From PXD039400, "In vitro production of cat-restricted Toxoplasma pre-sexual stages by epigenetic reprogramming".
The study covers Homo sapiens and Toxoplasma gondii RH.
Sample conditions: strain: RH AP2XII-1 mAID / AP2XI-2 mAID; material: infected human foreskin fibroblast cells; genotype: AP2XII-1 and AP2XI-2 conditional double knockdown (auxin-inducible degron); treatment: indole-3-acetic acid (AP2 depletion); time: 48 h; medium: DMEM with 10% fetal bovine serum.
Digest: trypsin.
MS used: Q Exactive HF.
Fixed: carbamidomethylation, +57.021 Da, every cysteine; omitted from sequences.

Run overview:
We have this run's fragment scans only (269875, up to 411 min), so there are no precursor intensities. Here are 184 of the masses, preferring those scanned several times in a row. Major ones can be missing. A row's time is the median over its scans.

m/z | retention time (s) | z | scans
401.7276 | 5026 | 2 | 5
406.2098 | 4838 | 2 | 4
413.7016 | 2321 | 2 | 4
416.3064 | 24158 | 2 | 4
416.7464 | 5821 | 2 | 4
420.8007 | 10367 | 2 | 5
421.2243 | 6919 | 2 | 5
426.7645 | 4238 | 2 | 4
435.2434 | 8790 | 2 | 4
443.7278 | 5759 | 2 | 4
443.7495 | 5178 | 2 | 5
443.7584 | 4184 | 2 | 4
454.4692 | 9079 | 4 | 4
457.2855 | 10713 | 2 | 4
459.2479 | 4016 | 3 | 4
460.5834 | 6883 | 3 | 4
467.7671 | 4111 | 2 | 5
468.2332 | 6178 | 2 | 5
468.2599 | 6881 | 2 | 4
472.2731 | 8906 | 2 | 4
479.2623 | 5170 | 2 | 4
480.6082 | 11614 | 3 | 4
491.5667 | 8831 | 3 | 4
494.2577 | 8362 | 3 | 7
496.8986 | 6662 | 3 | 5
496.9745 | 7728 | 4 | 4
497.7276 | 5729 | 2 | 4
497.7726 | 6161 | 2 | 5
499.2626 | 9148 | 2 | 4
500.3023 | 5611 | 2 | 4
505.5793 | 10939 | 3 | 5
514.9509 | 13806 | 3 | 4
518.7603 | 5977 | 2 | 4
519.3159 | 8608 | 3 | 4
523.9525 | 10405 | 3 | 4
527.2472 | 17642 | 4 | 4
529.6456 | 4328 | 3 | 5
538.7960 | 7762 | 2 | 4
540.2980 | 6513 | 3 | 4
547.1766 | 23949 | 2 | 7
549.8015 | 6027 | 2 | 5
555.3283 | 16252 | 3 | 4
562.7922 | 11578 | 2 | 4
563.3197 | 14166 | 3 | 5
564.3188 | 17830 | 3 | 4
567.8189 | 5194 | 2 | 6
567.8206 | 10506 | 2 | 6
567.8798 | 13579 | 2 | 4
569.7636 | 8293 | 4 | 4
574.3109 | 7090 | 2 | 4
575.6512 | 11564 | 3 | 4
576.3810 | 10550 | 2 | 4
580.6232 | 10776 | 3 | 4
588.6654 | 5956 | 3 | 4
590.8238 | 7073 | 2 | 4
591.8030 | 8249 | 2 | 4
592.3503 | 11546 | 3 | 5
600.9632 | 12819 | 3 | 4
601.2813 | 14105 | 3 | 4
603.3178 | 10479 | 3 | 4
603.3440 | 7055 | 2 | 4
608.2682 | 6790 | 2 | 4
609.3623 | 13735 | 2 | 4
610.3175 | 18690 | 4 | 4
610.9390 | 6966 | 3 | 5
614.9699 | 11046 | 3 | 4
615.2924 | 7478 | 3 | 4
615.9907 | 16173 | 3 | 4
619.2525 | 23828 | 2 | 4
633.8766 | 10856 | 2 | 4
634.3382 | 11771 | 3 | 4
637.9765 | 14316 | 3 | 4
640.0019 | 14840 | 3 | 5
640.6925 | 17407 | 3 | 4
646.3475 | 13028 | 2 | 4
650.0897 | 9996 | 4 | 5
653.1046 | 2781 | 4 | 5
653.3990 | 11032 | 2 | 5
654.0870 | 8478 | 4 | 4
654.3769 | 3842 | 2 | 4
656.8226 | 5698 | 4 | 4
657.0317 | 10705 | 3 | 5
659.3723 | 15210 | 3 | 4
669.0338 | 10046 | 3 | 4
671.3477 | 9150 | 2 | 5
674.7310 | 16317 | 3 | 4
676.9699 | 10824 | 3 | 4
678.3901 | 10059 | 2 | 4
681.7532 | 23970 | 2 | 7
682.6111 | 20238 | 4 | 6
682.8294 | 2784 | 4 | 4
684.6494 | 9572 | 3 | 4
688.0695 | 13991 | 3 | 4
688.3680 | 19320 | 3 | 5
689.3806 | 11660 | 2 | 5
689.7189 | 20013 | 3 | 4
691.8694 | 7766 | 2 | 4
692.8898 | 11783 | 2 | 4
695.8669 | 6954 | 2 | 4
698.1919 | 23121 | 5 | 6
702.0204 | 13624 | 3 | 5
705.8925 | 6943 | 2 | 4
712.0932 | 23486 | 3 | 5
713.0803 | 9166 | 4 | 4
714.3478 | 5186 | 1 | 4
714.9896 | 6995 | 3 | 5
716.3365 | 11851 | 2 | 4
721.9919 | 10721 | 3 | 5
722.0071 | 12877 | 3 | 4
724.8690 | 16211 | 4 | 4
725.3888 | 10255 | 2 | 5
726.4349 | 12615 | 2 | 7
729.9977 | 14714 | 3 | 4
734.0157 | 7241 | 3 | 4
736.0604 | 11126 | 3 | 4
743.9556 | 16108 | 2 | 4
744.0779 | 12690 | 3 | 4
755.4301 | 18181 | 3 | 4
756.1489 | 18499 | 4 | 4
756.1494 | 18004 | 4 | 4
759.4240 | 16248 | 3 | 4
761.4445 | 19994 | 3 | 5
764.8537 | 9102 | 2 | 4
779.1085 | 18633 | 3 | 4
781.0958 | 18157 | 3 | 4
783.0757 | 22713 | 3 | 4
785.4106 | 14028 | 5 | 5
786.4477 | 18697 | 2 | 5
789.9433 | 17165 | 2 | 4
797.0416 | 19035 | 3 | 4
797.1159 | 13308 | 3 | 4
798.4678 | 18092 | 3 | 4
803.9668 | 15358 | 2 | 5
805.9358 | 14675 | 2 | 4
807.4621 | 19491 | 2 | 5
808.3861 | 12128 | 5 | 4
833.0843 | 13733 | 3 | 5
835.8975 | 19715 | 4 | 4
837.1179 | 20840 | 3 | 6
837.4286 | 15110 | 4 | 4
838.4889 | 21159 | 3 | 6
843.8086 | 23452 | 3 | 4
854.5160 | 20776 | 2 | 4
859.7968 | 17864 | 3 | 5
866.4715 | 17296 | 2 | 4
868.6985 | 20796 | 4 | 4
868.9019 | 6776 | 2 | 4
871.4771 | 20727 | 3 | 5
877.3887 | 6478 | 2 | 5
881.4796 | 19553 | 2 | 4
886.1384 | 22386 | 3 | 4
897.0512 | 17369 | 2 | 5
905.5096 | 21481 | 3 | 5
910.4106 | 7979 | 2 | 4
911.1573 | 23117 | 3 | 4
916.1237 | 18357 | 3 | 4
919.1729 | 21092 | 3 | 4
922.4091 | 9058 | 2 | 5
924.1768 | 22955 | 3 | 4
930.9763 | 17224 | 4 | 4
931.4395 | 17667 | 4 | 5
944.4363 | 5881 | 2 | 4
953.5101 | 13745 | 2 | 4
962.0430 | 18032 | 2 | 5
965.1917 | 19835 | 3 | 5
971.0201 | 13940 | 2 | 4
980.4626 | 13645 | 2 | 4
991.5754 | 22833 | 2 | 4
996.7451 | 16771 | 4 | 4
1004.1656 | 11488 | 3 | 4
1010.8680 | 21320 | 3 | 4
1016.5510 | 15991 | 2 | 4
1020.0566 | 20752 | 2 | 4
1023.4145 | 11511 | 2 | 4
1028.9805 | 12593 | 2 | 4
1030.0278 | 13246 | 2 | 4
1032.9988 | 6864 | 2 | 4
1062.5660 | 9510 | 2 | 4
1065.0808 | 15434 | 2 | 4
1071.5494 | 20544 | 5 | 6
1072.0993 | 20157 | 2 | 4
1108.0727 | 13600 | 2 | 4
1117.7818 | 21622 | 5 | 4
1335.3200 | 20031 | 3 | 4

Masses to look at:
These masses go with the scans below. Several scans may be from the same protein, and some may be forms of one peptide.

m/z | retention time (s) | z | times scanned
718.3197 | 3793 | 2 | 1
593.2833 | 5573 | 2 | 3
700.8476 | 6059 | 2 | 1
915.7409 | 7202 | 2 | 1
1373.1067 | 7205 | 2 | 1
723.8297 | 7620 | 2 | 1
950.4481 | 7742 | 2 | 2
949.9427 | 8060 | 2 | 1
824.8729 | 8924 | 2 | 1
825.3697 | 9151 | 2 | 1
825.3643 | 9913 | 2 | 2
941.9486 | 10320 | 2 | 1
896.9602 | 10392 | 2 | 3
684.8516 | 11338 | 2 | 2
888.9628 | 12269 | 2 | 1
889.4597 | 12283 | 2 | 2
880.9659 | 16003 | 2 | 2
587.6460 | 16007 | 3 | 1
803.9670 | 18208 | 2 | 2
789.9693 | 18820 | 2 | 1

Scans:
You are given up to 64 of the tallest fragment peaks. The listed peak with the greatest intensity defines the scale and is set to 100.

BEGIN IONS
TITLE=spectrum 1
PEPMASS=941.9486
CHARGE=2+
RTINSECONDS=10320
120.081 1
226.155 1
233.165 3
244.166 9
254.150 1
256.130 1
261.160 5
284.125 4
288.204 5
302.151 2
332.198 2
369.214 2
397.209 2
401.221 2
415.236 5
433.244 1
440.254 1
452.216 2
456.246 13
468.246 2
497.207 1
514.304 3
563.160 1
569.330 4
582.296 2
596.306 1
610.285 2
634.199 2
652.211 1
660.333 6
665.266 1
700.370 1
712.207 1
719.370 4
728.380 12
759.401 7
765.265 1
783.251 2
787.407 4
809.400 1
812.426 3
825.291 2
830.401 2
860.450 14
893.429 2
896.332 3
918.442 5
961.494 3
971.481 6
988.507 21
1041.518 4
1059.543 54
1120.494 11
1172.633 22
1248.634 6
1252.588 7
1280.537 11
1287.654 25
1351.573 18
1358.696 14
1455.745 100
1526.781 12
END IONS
Best match: LFATVACSDMSMIPDPK
Confidence in the match: secure, 99%
Protein: Lengsin (BN1205_020740, B6KDM7, Toxoplasma gondii)
Assigned peaks:
  120.081 immonium F
  226.155 y2-H2O+
  233.165 a2+
  244.166 y2+
  261.160 b2+
  332.198 b3+
  415.236 b4-H2O+
  433.244 b4+
  456.246 y4+
  514.304 b5-H2O+
  569.330 y5+
  700.370 y6+
  787.407 y7+
  918.442 y8+
  1120.494 y10+
  1280.537 y11+
  1351.573 y12+

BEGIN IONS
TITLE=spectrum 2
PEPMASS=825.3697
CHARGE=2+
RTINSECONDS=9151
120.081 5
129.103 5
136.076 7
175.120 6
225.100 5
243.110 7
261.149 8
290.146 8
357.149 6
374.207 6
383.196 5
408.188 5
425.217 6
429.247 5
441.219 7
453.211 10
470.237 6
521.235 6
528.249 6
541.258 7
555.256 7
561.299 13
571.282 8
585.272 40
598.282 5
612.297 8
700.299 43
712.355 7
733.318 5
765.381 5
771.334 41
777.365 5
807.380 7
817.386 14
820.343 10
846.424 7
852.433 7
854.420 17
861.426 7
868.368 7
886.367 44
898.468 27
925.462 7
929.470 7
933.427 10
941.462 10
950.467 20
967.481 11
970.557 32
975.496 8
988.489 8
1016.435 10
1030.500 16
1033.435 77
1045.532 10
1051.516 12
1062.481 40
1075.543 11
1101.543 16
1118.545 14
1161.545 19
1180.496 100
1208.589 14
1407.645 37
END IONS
Best match: NGANLFFDAN(deam)GSYMK
Confidence in the match: secure, 99%
Protein: Lengsin (BN1205_020740, B6KDM7, Toxoplasma gondii)
Assigned peaks:
  120.081 immonium F
  129.103 y1-H2O+
  136.076 immonium Y
  225.100 b3-H2O+
  243.110 b3+
  357.149 b4+
  441.219 y3+
  453.211 b5-NH3+
  470.237 b5+
  528.249 y4+
  585.272 y5+
  700.299 y6+
  771.334 y7+
  886.367 y8+
  1033.435 y9+
  1180.496 y10+
  1407.645 y12+

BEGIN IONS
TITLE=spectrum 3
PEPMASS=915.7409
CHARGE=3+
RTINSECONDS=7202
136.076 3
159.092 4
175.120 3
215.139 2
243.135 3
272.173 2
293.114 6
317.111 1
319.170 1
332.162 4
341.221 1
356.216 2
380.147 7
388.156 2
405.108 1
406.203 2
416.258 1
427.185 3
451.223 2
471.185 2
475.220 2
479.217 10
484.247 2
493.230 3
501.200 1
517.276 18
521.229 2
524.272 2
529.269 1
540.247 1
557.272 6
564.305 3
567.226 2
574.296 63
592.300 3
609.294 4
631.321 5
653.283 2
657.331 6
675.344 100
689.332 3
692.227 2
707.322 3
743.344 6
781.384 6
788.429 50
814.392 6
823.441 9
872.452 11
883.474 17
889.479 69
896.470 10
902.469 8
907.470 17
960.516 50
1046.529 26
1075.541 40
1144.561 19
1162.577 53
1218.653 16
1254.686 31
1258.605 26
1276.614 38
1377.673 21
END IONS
Best match: VSYEIDCEEGTWNSDATLTGPTGSR
Confidence in the match: secure, 99%
Protein: Lengsin (BN1205_020740, B6KDM7, Toxoplasma gondii)
Assigned peaks:
  136.076 immonium Y
  159.092 immonium W
  175.120 y1+
  215.139 int(TL)
  243.135 int(EI)
  293.114 int(YE)
  317.111 int(NSD)
  319.170 y3+
  332.162 b3-H2O+
  380.147 int(SYE)
  405.108 int(DCE)
  451.223 a4+
  479.217 b4+
  493.230 int(SYEI)
  517.276 y5+
  521.229 int(YEID)
  529.269 y11-H2O++
  557.272 y6-NH3+
  564.305 a5+
  574.296 y6+
  592.300 b5+
  657.331 y7-H2O+
  675.344 y7+
  707.322 b6+
  788.429 y8+
  872.452 y9-NH3+
  889.479 y9+
  960.516 y10+
  1075.541 y11+
  1144.561 y12-H2O+
  1162.577 y12+
  1258.605 y13-H2O+
  1276.614 y13+

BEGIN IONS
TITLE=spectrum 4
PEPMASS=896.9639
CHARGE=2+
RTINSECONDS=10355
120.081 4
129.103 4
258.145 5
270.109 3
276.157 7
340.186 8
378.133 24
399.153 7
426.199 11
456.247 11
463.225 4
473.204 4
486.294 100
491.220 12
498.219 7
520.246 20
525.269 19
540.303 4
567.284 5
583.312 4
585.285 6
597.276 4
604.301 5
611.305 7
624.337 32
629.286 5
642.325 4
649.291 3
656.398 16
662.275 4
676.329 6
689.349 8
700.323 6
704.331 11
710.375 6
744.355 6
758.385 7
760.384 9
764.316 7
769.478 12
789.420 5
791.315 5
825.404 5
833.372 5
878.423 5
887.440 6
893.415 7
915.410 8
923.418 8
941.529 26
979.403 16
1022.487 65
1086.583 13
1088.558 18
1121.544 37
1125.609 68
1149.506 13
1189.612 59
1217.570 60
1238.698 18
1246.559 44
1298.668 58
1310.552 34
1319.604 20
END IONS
Best match: TEM(ox)LLTM(ox)GDLGLPIEK
Confidence in the match: secure, 99%
Protein: Lengsin (BN1205_020740, B6KDM7, Toxoplasma gondii)
Assigned peaks:
  129.103 y1-H2O+
  258.145 y2-H2O+
  276.157 y2+
  340.186 int(PIE)
  378.133 b3+
  463.225 a4+
  473.204 b4-H2O+
  486.294 y4+
  491.220 b4+
  540.303 b5-CH4SO+
  604.301 b5+
  656.398 y6+
  769.478 y7+
  941.529 y9+
  1088.558 y10+
  1125.609 y11-CH4SO+
  1189.612 y11+
  1238.698 y12-CH4SO+
Likely co-fragmented peptide: VPNDVVPGDEVLFPAYSQDEPEM(ox)K, charge 3, m/z 897.76; its peaks: b4+ 426.199, y4+ 520.246, b5+ 525.269, b6+ 624.337, y5+ 649.291, y6+ 764.316, y8+ 979.403, b11+ 1121.544, y11+ 1310.552

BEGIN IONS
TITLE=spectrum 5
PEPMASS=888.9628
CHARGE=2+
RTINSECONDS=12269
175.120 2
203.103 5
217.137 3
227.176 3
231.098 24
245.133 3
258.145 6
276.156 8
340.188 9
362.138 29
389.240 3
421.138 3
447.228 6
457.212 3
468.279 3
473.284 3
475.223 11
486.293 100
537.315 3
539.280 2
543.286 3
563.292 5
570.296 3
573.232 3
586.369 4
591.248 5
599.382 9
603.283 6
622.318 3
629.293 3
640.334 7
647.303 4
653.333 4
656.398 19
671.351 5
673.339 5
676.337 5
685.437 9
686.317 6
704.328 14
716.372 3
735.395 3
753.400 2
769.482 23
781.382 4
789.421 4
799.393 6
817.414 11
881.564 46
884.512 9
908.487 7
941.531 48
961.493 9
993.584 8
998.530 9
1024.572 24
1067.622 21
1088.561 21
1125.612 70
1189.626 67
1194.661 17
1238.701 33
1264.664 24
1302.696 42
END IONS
Compared with scan 4, this peptide measures about 16.00 Da lighter. Recurring here: that scan's y2+, y4+, y6+, y7+, y9+, y10+ and y11+. Shifted by that mass: scan 4's b3+ to 362.138, b4+ to 475.223.
Best match: TEMLLTM(ox)GDLGLPIEK
Confidence in the match: secure, 99%
Protein: Lengsin (BN1205_020740, B6KDM7, Toxoplasma gondii)
Assigned peaks:
  203.103 a2+
  217.137 int(ML-CO)
  227.176 int(LL)
  231.098 b2+
  245.133 int(ML)
  258.145 y2-H2O+
  276.156 y2+
  340.188 int(PIE)
  362.138 b3+
  389.240 y3+
  421.138 int(TM(ox)GD)
  447.228 a4+
  457.212 b4-H2O+
  468.279 y4-H2O+
  475.223 b4+
  486.293 y4+
  570.296 b5-H2O+
  599.382 y5+
  656.398 y6+
  671.351 b6-H2O+
  769.482 y7+
  884.512 y8+
  941.531 y9+
  1024.572 y10-CH4SO+
  1088.561 y10+
  1125.612 y11-CH4SO+
  1189.626 y11+
  1238.701 y12-CH4SO+
  1302.696 y12+

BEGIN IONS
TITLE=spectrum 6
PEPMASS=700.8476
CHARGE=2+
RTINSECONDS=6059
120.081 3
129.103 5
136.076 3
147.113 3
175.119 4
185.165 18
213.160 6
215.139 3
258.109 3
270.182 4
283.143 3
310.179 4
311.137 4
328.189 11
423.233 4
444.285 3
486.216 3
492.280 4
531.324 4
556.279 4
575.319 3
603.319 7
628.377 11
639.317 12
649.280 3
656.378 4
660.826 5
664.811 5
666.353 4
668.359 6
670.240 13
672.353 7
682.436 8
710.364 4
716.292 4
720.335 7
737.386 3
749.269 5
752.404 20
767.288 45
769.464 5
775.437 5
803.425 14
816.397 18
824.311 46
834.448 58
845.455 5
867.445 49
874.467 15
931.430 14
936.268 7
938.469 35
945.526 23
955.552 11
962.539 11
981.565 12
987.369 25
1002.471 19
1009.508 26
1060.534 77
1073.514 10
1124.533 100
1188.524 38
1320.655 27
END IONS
Best match: LVDAADLM(ox)M(ox)VYK
Confidence in the match: secure, 99%
Protein: Lengsin (BN1205_020740, B6KDM7, Toxoplasma gondii)
Assigned peaks:
  129.103 y1-H2O+
  136.076 immonium Y
  147.113 y1+
  185.165 a2+
  213.160 b2+
  310.179 y2+
  328.189 b3+
  492.280 y4-CH4SO+
  556.279 y4+
  639.317 y5-CH4SO+
  752.404 y6-CH4SO+
  816.397 y6+
  931.430 y7+
  938.469 y8-CH4SO+
  1002.471 y8+
  1009.508 y9-CH4SO+
  1073.514 y9+
  1124.533 y10-CH4SO+
  1188.524 y10+

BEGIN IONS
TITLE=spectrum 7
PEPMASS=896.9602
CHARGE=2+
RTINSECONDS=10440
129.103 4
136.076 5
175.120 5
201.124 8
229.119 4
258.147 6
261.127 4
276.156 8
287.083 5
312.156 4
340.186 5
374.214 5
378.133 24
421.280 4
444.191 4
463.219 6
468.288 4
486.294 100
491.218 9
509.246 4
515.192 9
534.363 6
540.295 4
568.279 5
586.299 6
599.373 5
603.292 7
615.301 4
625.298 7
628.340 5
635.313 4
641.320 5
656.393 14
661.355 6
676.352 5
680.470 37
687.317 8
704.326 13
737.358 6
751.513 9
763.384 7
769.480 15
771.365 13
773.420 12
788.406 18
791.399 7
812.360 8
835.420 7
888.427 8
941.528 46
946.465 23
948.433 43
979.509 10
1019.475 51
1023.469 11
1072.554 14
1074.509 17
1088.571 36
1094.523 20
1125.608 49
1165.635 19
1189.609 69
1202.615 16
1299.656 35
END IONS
The same precursor as scan 4. The peaks in common include scan 4's b4+, y2+, y4+, y6+, y7+, y9+, y10+ and y11+.
Best match: TEM(ox)LLTM(ox)GDLGLPIEK
Confidence in the match: secure, 99%
Protein: Lengsin (BN1205_020740, B6KDM7, Toxoplasma gondii)
Assigned peaks:
  129.103 y1-H2O+
  258.147 y2-H2O+
  276.156 y2+
  340.186 int(PIE)
  378.133 b3+
  463.219 a4+
  468.288 y4-H2O+
  486.294 y4+
  491.218 b4+
  586.299 b5-H2O+
  599.373 y5+
  656.393 y6+
  769.480 y7+
  888.427 p-NH3++
  941.528 y9+
  1088.571 y10+
  1125.608 y11-CH4SO+
  1189.609 y11+

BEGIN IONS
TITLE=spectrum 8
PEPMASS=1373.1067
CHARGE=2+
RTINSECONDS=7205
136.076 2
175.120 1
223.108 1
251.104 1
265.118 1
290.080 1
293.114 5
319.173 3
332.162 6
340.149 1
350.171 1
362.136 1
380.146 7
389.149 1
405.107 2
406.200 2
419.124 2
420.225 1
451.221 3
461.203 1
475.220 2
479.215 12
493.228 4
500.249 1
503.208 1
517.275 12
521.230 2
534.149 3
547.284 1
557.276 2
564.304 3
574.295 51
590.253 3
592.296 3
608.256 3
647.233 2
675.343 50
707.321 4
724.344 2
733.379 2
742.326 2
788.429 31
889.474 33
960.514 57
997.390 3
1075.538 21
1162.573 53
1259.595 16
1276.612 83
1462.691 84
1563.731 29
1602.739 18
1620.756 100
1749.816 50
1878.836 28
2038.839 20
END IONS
Same neutral mass as scan 3, in a different charge state and at about the same time. Recurring here: that scan's y6+, y7+, y8+, y9+, y10+, y11+, y12+ and y13+.
Best match: VSYEIDCEEGTWNSDATLTGPTGSR
Confidence in the match: secure, 99%
Protein: Lengsin (BN1205_020740, B6KDM7, Toxoplasma gondii)
Assigned peaks:
  136.076 immonium Y
  175.120 y1+
  223.108 int(SY-CO)
  251.104 int(SY)
  265.118 int(YE-CO)
  290.080 int(CE)
  293.114 int(YE)
  319.173 y3+
  332.162 b3-H2O+
  350.171 b3+
  362.136 int(SYE-H2O)
  380.146 int(SYE)
  389.149 int(IDC)
  405.107 int(DCE)
  406.200 int(YEI)
  419.124 int(CEE)
  420.225 y4+
  451.221 a4+
  461.203 b4-H2O+
  479.215 b4+
  493.228 int(SYEI)
  500.249 y5-NH3+
  517.275 y5+
  534.149 int(DCEE)
  557.276 y6-NH3+
  564.304 a5+
  574.295 y6+
  592.296 b5+
  675.343 y7+
  707.321 b6+
  788.429 y8+
  889.474 y9+
  960.514 y10+
  1075.538 y11+
  1162.573 y12+
  1259.595 y13-NH3+
  1276.612 y13+
  1462.691 y14+
  1563.731 y15+
  1602.739 y16-H2O+
  1620.756 y16+
  1749.816 y17+
  1878.836 y18+

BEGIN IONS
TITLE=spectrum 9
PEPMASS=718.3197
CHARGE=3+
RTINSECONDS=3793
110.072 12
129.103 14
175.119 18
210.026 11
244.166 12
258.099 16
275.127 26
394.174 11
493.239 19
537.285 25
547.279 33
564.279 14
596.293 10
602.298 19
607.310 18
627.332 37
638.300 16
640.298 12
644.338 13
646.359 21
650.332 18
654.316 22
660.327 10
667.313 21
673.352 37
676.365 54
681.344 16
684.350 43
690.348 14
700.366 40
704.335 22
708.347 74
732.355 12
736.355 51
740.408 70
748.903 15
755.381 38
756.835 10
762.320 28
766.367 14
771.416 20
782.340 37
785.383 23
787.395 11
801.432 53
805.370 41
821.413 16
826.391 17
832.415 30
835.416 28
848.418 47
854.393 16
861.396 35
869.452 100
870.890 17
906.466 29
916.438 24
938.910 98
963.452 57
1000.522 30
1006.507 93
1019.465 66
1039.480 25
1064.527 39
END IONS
Best match: HHHEVGCCQHELGFTFR via the M+2 peak
Confidence in the match: probable, 85%
Lower-ranked matches: HHHEVGCCQ(deam)HELGFTFR via the M+1 peak (outside chance, 5%)
A deamidated peptide is hard to tell from a heavier isotope of the unmodified one.
Protein: Lengsin (BN1205_020740, B6KDM7, Toxoplasma gondii)
Assigned peaks under the best match:
  110.072 immonium H
  175.119 y1+
  275.127 b2+
  394.174 b3-H2O+
  627.332 y5+
  640.298 b5+
  740.408 y6+
  861.396 y14-H2O++
  869.452 y7+
  938.910 y15++
  1006.507 y8+

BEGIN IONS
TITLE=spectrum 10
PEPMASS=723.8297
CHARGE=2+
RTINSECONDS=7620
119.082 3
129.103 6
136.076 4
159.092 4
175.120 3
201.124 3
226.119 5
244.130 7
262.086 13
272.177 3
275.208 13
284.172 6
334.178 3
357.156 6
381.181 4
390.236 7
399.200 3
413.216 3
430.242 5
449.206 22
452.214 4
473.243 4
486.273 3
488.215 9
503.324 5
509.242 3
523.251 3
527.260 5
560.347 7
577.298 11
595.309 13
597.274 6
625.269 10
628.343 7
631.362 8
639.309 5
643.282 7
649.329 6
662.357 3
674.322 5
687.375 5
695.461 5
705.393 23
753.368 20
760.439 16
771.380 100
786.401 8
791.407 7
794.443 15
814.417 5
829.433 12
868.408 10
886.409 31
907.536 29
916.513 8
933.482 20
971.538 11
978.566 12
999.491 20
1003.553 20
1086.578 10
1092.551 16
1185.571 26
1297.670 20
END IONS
Best match: TCWIDPFQDHK
Confidence in the match: secure, 99%
Protein: Lengsin (BN1205_020740, B6KDM7, Toxoplasma gondii)
Assigned peaks:
  129.103 y1-H2O+
  159.092 immonium W
  262.086 b2+
  284.172 y2+
  399.200 y3+
  473.243 int(IDPF)
  488.215 int(DPFQ)
  509.242 y4-H2O+
  527.260 y4+
  674.322 y5+
  753.368 y6-H2O+
  771.380 y6+
  886.409 y7+
  999.491 y8+
  1185.571 y9+

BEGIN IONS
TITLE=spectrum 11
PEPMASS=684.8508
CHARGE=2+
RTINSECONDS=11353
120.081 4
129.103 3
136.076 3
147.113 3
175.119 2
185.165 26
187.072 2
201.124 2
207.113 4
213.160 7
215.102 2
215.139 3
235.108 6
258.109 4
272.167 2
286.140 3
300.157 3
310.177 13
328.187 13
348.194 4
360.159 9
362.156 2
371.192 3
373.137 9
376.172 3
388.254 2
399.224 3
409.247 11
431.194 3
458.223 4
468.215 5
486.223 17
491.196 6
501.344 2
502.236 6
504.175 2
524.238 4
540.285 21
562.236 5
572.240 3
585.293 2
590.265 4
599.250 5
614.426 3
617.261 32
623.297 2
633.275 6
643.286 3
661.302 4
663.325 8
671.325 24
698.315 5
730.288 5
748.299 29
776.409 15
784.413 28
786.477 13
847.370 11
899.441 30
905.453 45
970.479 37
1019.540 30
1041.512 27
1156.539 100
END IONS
Against scan 6, the neutral mass is about 31.99 Da lighter. Shared peaks include scan 6's b2+, b3+, y1+ and y2+. Moved by the same mass: that scan's y6+ to 784.413, y7+ to 899.441, y8+ to 970.479, y9+ to 1041.512, y10+ to 1156.539.
Best match: LVDAADLMMVYK
Confidence in the match: secure, 99%
Protein: Lengsin (BN1205_020740, B6KDM7, Toxoplasma gondii)
Assigned peaks:
  129.103 y1-H2O+
  136.076 immonium Y
  147.113 y1+
  185.165 a2+
  187.072 int(DA)
  213.160 b2+
  215.102 int(VD)
  258.109 int(DAA)
  286.140 int(VDA)
  300.157 int(ADL)
  310.177 y2+
  328.187 b3+
  360.159 int(DLM)
  362.156 int(MMV)
  371.192 int(AADL)
  373.137 int(DAAD)
  376.172 int(LMM)
  399.224 b4+
  409.247 y3+
  431.194 int(ADLM)
  540.285 y4+
  585.293 b6+
  671.325 y5+
  784.413 y6+
  899.441 y7+
  970.479 y8+
  1041.512 y9+
  1156.539 y10+
Likely co-fragmented peptide: SFLIEIQCISR, charge 2, m/z 683.37; its peaks: y1+ 175.119, b2+ 235.108, b3+ 348.194, y5+ 663.325, y6+ 776.409, y7+ 905.453

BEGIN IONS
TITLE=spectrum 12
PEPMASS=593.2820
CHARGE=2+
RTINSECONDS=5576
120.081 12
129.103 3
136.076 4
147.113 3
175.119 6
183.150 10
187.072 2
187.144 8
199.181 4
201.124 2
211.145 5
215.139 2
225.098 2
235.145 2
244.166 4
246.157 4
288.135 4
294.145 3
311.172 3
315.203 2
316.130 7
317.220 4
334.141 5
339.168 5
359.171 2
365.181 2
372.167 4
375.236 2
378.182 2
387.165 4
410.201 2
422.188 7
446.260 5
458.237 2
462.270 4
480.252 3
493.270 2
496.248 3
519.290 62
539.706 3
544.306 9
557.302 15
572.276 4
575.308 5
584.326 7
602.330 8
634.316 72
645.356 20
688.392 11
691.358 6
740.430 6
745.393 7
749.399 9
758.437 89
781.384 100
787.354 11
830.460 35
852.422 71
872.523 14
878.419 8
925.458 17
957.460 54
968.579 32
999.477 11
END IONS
Best match: EGFAFDGSSIR
Confidence in the match: secure, 99%
Protein: Lengsin (BN1205_020740, B6KDM7, Toxoplasma gondii)
Assigned peaks:
  120.081 immonium F
  175.119 y1+
  187.072 b2+
  201.124 int(SI)
  316.130 b3-H2O+
  334.141 b3+
  375.236 y3+
  387.165 b4-H2O+
  462.270 y4+
  519.290 y5+
  634.316 y6+
  781.384 y7+
  852.422 y8+
Likely co-fragmented peptide: TLPILTTQAPK, charge 2, m/z 591.86; its peaks: y1+ 147.113, b2+ 215.139, y2+ 244.166, y3+ 315.203, y5+ 544.306, y6+ 645.356, y7+ 758.437, y9+ 968.579

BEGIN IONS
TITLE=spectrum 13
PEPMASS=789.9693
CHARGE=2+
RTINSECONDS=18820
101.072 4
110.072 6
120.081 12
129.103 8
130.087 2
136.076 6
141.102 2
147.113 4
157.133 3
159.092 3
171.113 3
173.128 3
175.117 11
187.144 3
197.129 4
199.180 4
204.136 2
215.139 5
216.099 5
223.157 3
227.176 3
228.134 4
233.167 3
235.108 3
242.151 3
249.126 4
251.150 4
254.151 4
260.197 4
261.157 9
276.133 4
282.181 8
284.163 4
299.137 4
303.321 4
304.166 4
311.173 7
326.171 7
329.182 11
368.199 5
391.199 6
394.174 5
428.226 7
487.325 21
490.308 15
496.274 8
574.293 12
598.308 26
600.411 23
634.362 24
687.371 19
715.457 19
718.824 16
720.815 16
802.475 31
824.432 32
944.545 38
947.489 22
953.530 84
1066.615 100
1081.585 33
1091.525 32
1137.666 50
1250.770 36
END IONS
Best match: LSQLALW(kyn)YIGGLLK
Confidence in the match: probable, 90%
Protein: Lengsin (BN1205_020740, B6KDM7, Toxoplasma gondii)
Assigned peaks:
  101.072 immonium Q
  129.103 y1-H2O+
  130.087 y1-NH3+
  136.076 immonium Y
  147.113 y1+
  159.092 immonium W
  171.113 int(IG)
  173.128 a2+
  199.180 int(LL-CO)
  216.099 int(SQ)
  227.176 int(LL)
  228.134 int(IGG)
  242.151 int(QL)
  260.197 y2+
  304.166 int(LW(kyn))
  311.173 b3-H2O+
  329.182 b3+
  391.199 int(YIGG)
  487.325 y5+
  496.274 b5-NH3+
  600.411 y6+
  1137.666 y10+

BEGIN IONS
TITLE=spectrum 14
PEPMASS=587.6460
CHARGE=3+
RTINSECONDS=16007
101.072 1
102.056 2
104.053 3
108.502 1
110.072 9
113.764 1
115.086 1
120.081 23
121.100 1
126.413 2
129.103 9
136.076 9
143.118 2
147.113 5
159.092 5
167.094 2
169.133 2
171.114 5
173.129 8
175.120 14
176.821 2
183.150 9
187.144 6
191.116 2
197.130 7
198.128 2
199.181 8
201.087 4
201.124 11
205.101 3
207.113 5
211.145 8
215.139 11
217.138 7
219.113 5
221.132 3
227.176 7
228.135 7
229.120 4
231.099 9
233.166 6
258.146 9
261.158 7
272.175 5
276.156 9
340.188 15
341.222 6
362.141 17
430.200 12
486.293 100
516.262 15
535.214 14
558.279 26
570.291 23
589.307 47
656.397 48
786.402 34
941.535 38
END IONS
Compared with scan 5, the neutral mass is about 15.99 Da lighter. Shared peaks include that scan's b2+, b3+, y2+, y4+, y6+ and y9+.
Best match: TEMLLTMGDLGLPIEK
Confidence in the match: probable, 90%
Protein: Lengsin (BN1205_020740, B6KDM7, Toxoplasma gondii)
Assigned peaks:
  102.056 immonium E
  104.053 immonium M
  129.103 y1-H2O+
  147.113 y1+
  231.099 b2+
  258.146 y2-H2O+
  276.156 y2+
  340.188 int(PIE)
  362.141 b3+
  486.293 y4+
  570.291 b5-H2O+
  656.397 y6+
  941.535 y9+

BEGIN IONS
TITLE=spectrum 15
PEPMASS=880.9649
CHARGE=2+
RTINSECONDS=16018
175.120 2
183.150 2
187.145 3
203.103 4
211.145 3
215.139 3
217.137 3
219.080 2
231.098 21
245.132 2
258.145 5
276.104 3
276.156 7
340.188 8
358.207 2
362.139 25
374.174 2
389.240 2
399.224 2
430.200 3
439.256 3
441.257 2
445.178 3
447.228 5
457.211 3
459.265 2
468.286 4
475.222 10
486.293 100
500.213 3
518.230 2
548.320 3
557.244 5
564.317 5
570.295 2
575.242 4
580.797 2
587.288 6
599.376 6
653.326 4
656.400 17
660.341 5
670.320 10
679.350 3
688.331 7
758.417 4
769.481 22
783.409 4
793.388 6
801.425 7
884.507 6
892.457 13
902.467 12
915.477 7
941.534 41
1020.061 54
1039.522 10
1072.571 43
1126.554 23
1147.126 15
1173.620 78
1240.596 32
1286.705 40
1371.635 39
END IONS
The same neutral mass as scan 14, at another charge and at about the same time. Recurring here: scan 14's b2+, b3+, y2+, y4+, y6+ and y9+.
Best match: TEMLLTMGDLGLPIEK
Confidence in the match: secure, 99%
Protein: Lengsin (BN1205_020740, B6KDM7, Toxoplasma gondii)
Assigned peaks:
  183.150 int(LP-CO)
  187.145 int(LT-CO)
  203.103 a2+
  211.145 int(LP)
  215.139 int(LT)
  217.137 int(ML-CO)
  231.098 b2+
  245.132 int(ML)
  258.145 y2-H2O+
  276.156 y2+
  340.188 int(PIE)
  362.139 b3+
  374.174 int(EML)
  389.240 y3+
  399.224 int(DLGL)
  447.228 a4+
  457.211 b4-H2O+
  459.265 int(MLLT)
  468.286 y4-H2O+
  475.222 b4+
  486.293 y4+
  570.295 b5-H2O+
  599.376 y5+
  656.400 y6+
  769.481 y7+
  884.507 y8+
  941.534 y9+
  1072.571 y10+
  1173.620 y11+
  1286.705 y12+

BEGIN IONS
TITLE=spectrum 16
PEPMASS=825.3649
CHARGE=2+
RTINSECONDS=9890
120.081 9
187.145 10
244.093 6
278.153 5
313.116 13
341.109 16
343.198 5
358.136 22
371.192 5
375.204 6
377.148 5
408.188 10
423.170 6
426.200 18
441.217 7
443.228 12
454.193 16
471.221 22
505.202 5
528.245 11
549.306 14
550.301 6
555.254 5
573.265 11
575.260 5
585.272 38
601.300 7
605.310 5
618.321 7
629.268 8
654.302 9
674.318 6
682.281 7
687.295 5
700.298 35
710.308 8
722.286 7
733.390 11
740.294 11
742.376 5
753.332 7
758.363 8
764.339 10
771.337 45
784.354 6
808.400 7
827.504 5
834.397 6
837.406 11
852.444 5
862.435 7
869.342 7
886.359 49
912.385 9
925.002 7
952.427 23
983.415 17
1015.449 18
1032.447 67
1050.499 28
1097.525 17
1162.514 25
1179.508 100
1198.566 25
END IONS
Same precursor as scan 2, but 12 min later. A modification may sit on another residue here, which would move the fragments between the two sites. The peaks in common include that scan's y3+, y4+ and y5+.
Best match: N(deam)GANLFFDANGSYMK
Confidence in the match: probable, 95%
Protein: Lengsin (BN1205_020740, B6KDM7, Toxoplasma gondii)
Assigned peaks:
  120.081 immonium F
  244.093 b3+
  278.153 y2+
  341.109 b4-NH3+
  358.136 b4+
  375.204 int(NLF)
  441.217 y3+
  443.228 a5+
  454.193 b5-NH3+
  471.221 b5+
  528.245 y4+
  585.272 y5+
  682.281 y6-NH3+
  1032.447 y9+
  1179.508 y10+

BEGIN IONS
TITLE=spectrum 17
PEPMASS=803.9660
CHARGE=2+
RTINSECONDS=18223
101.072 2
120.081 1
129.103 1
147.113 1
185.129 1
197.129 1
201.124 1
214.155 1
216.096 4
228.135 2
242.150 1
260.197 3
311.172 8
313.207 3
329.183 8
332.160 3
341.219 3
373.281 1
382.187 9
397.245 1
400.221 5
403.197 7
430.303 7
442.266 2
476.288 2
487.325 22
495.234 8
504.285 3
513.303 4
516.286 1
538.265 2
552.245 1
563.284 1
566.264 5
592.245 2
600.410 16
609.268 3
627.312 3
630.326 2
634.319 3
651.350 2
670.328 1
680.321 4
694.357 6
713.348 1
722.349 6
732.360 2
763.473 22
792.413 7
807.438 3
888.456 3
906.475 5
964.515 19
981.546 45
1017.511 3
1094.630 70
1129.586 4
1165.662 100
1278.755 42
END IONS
Against scan 13, this peptide measures about 27.99 Da heavier. Recurring here: that scan's b3+, y1+, y2+, y5+ and y6+. Moved by the same mass: scan 13's y10+ to 1165.662.
Best match: LSQLALW(diox)YIGGLLK
Confidence in the match: probable, 90%
Protein: Lengsin (BN1205_020740, B6KDM7, Toxoplasma gondii)
Assigned peaks:
  101.072 immonium Q
  129.103 y1-H2O+
  147.113 y1+
  185.129 int(LA)
  201.124 b2+
  214.155 int(QL-CO)
  228.135 int(IGG)
  242.150 int(QL)
  260.197 y2+
  311.172 b3-H2O+
  329.183 b3+
  332.160 int(LW(diox))
  341.219 int(IGGL)
  373.281 y3+
  400.221 int(SQLA)
  403.197 int(ALW(diox))
  430.303 y4+
  442.266 b4+
  487.325 y5+
  513.303 b5+
  516.286 int(LALW(diox))
  552.245 int(W(diox)YIG)
  566.264 int(ALW(diox)Y)
  600.410 y6+
  763.473 y7+
  964.515 y8-NH3+
  981.546 y8+
  1094.630 y9+
  1165.662 y10+
  1278.755 y11+

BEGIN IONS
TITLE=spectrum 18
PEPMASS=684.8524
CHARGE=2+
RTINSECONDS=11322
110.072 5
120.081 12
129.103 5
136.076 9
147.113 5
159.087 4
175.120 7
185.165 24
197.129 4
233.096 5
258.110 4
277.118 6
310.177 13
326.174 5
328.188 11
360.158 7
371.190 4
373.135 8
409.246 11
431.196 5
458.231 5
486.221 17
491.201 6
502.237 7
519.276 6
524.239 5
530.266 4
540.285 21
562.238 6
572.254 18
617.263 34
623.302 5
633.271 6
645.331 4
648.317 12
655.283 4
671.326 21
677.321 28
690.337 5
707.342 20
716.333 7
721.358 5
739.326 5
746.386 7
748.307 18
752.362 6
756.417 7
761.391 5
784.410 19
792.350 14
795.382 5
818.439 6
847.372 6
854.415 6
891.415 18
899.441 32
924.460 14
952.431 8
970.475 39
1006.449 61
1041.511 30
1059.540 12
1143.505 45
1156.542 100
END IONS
Same precursor as scan 11. The peaks in common include that scan's y3+, y4+, y5+, y6+, y7+, y8+, y9+ and y10+.
Best match: LVDAADLMMVYK
Confidence in the match: secure, 99%
Protein: Lengsin (BN1205_020740, B6KDM7, Toxoplasma gondii)
Assigned peaks:
  129.103 y1-H2O+
  136.076 immonium Y
  147.113 y1+
  185.165 a2+
  258.110 int(DAA)
  310.177 y2+
  328.188 b3+
  360.158 int(DLM)
  371.190 int(AADL)
  373.135 int(DAAD)
  409.246 y3+
  431.196 int(ADLM)
  491.201 int(DLMM)
  540.285 y4+
  671.326 y5+
  784.410 y6+
  899.441 y7+
  970.475 y8+
  1041.511 y9+
  1156.542 y10+

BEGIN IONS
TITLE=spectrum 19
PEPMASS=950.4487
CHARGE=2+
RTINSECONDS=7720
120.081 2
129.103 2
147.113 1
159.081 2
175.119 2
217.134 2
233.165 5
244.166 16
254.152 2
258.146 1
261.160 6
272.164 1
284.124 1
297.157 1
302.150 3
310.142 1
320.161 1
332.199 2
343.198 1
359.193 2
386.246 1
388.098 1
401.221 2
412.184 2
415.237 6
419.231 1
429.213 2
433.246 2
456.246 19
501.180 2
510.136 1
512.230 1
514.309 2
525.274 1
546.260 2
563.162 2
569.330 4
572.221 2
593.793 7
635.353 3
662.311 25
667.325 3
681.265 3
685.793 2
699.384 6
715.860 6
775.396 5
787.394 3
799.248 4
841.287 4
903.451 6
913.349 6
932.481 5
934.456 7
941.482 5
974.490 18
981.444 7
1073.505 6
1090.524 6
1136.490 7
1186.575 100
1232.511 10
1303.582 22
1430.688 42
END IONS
Best match: LFATVACSDM(ox)SMIPDPK via the M+1 peak
Confidence in the match: probable, 85%
Lower-ranked matches: LFATVACSDMSM(ox)IPDPK via the M+1 peak (outside chance, 15%)
Positional isomers that this scan does not fully resolve.
Protein: Lengsin (BN1205_020740, B6KDM7, Toxoplasma gondii)
Assigned peaks under the best match:
  120.081 immonium F
  129.103 y1-H2O+
  147.113 y1+
  233.165 a2+
  244.166 y2+
  261.160 b2+
  332.199 b3+
  359.193 y3+
  415.237 b4-H2O+
  433.246 b4+
  456.246 y4+
  569.330 y5+
  1136.490 y10+

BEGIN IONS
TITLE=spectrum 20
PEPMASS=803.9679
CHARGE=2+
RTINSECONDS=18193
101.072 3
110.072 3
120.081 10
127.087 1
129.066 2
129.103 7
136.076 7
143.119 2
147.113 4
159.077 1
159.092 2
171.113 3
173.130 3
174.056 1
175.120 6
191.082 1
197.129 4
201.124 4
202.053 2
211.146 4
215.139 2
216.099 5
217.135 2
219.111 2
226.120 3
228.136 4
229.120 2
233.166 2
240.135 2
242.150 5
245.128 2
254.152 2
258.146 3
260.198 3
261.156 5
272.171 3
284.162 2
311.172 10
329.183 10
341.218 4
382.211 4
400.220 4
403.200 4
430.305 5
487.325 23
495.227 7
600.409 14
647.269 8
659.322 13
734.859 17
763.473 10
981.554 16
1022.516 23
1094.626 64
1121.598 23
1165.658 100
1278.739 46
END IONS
The same precursor as scan 17. Shared peaks include scan 17's y4+, y5+, y6+, y7+, y8+, y9+, y10+ and y11+.
Best match: LSQLALW(diox)YIGGLLK
Confidence in the match: probable, 90%
Protein: Lengsin (BN1205_020740, B6KDM7, Toxoplasma gondii)
Assigned peaks:
  101.072 immonium Q
  129.103 y1-H2O+
  136.076 immonium Y
  143.119 int(IG-CO)
  147.113 y1+
  159.092 immonium W
  171.113 int(IG)
  173.130 a2+
  201.124 b2+
  216.099 int(SQ)
  228.136 int(IGG)
  242.150 int(QL)
  260.198 y2+
  311.172 b3-H2O+
  329.183 b3+
  341.218 int(IGGL)
  400.220 int(SQLA)
  403.200 int(ALW(diox))
  430.305 y4+
  487.325 y5+
  495.227 int(LW(diox)Y)
  600.409 y6+
  763.473 y7+
  981.554 y8+
  1094.626 y9+
  1165.658 y10+
  1278.739 y11+

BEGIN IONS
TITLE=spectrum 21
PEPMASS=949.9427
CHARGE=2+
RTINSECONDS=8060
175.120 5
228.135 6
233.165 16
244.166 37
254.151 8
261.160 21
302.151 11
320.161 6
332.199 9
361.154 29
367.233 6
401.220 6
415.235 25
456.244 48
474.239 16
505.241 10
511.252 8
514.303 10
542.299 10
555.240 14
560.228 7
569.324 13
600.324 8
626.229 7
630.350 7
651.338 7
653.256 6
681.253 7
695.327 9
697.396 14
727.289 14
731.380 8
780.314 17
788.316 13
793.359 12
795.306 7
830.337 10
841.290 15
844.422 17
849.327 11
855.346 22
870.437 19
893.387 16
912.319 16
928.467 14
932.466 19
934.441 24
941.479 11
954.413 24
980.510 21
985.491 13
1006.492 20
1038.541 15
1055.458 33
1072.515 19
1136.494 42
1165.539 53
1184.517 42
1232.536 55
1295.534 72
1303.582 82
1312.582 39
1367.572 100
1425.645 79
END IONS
Relative to scan 1, this peptide measures about 15.99 Da heavier. The peaks in common include scan 1's b2+, b3+, y2+, y4+ and y5+. Moved by the same mass: scan 1's y8+ to 934.441, y10+ to 1136.494, y12+ to 1367.572.
Best match: LFATVACSDM(ox)SMIPDPK
Confidence in the match: uncertain, 50%
Lower-ranked matches: LFATVACSDMSM(ox)IPDPK (uncertain, 50%)
Positional isomers that this scan does not fully resolve.
Protein: Lengsin (BN1205_020740, B6KDM7, Toxoplasma gondii)
Assigned peaks under the best match:
  233.165 a2+
  244.166 y2+
  261.160 b2+
  302.151 int(FAT-H2O)
  320.161 int(FAT)
  332.199 b3+
  415.235 b4-H2O+
  456.244 y4+
  514.303 b5-H2O+
  560.228 y10-NH3++
  569.324 y5+
  870.437 y8-CH4SO+
  893.387 y16++
  934.441 y8+
  1136.494 y10+
  1232.536 y11-CH4SO+
  1367.572 y12+
  1425.645 b13-H2O+

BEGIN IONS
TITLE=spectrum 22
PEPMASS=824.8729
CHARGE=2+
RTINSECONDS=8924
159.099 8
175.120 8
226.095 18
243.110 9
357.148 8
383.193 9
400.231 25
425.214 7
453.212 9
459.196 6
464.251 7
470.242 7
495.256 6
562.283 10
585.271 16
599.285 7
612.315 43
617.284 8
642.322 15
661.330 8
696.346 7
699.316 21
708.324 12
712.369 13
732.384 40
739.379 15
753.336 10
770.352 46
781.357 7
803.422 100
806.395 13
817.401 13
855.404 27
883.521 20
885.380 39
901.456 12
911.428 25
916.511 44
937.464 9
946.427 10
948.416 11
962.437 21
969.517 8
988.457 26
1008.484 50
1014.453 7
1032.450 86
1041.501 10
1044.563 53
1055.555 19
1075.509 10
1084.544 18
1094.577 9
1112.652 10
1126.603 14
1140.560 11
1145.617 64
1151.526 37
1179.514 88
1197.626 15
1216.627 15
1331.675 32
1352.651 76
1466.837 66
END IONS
Compared with scan 16, the neutral mass is about 0.98 Da lighter. Recurring here: scan 16's y5+, y9+ and y10+. Shifted by that mass: scan 16's b3+ to 243.110, b4+ to 357.148, b5+ to 470.242.
Best match: NGANLFFDANGSYMK
Confidence in the match: probable, 90%
Protein: Lengsin (BN1205_020740, B6KDM7, Toxoplasma gondii)
Assigned peaks:
  243.110 b3+
  357.148 b4+
  453.212 b5-NH3+
  470.242 b5+
  585.271 y5+
  699.316 y6+
  770.352 y7+
  885.380 y8+
  1032.450 y9+
  1179.514 y10+
Likely co-fragmented peptide: SVMDATQIAGLNCLR, charge 2, m/z 824.91; its peaks: y1+ 175.120, y6+ 732.384, y7+ 803.422, y8+ 916.511, y9+ 1044.563, y10+ 1145.617, y12+ 1331.675

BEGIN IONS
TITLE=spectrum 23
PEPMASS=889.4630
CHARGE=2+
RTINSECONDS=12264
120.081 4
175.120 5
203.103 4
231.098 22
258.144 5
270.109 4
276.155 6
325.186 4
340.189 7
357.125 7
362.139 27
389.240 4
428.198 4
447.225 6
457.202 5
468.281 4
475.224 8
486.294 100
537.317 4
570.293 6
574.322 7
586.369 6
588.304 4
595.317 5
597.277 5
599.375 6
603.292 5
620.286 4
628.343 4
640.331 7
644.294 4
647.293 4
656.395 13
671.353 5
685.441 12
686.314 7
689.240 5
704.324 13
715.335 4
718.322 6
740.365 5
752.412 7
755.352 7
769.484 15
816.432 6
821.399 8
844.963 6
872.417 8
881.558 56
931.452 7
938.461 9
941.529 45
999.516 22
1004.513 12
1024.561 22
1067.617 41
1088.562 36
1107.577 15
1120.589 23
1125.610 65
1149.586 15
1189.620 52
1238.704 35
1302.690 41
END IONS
Best match: TEMLLTM(ox)GDLGLPIEK via the M+1 peak
Confidence in the match: secure, 99%
Protein: Lengsin (BN1205_020740, B6KDM7, Toxoplasma gondii)
Assigned peaks:
  203.103 a2+
  231.098 b2+
  258.144 y2-H2O+
  276.155 y2+
  340.189 int(PIE)
  362.139 b3+
  389.240 y3+
  447.225 a4+
  468.281 y4-H2O+
  475.224 b4+
  486.294 y4+
  570.293 b5-H2O+
  588.304 b5+
  595.317 y11++
  599.375 y5+
  656.395 y6+
  671.353 b6-H2O+
  769.484 y7+
  941.529 y9+
  1088.562 y10+
  1125.610 y11-CH4SO+
  1189.620 y11+
  1238.704 y12-CH4SO+
  1302.690 y12+

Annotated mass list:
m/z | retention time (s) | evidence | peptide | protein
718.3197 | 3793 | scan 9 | HHHEVGCCQHELGFTFR via the M+2 peak | Lengsin (B6KDM7)
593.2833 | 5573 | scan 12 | EGFAFDGSSIR | Lengsin (B6KDM7)
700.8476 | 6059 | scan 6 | LVDAADLM(ox)M(ox)VYK | Lengsin (B6KDM7)
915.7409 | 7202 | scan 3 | VSYEIDCEEGTWNSDATLTGPTGSR | Lengsin (B6KDM7)
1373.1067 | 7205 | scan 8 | VSYEIDCEEGTWNSDATLTGPTGSR | Lengsin (B6KDM7)
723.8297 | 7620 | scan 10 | TCWIDPFQDHK | Lengsin (B6KDM7)
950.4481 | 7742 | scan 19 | LFATVACSDM(ox)SMIPDPK via the M+1 peak (site uncertain) | Lengsin (B6KDM7)
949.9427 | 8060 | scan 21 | LFATVACSDM(ox)SMIPDPK (site uncertain) | Lengsin (B6KDM7)
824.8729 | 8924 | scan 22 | NGANLFFDANGSYMK | Lengsin (B6KDM7)
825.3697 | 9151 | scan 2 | NGANLFFDAN(deam)GSYMK | Lengsin (B6KDM7)
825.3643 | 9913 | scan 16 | N(deam)GANLFFDANGSYMK | Lengsin (B6KDM7)
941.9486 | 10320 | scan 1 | LFATVACSDMSMIPDPK | Lengsin (B6KDM7)
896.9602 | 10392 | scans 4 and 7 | TEM(ox)LLTM(ox)GDLGLPIEK | Lengsin (B6KDM7)
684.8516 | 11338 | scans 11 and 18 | LVDAADLMMVYK | Lengsin (B6KDM7)
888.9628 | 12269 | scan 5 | TEMLLTM(ox)GDLGLPIEK | Lengsin (B6KDM7)
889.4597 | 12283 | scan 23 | TEMLLTM(ox)GDLGLPIEK via the M+1 peak | Lengsin (B6KDM7)
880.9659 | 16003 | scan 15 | TEMLLTMGDLGLPIEK | Lengsin (B6KDM7)
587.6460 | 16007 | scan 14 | TEMLLTMGDLGLPIEK | Lengsin (B6KDM7)
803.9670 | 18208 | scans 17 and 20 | LSQLALW(diox)YIGGLLK | Lengsin (B6KDM7)
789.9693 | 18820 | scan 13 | LSQLALW(kyn)YIGGLLK | Lengsin (B6KDM7)

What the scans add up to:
- Scans 1, 2, 3, 4, 5, 6, 7, 8, 9, 10, 11, 12, 13, 14, 15, 16, 17, 18, 19, 20, 21, 22 and 23: 9 peptides of Lengsin (BN1205_020740, B6KDM7, Toxoplasma gondii). These scans cover residues 153-191, 254-278, 304-336, 338-349 and 387-415 of its 579 residues.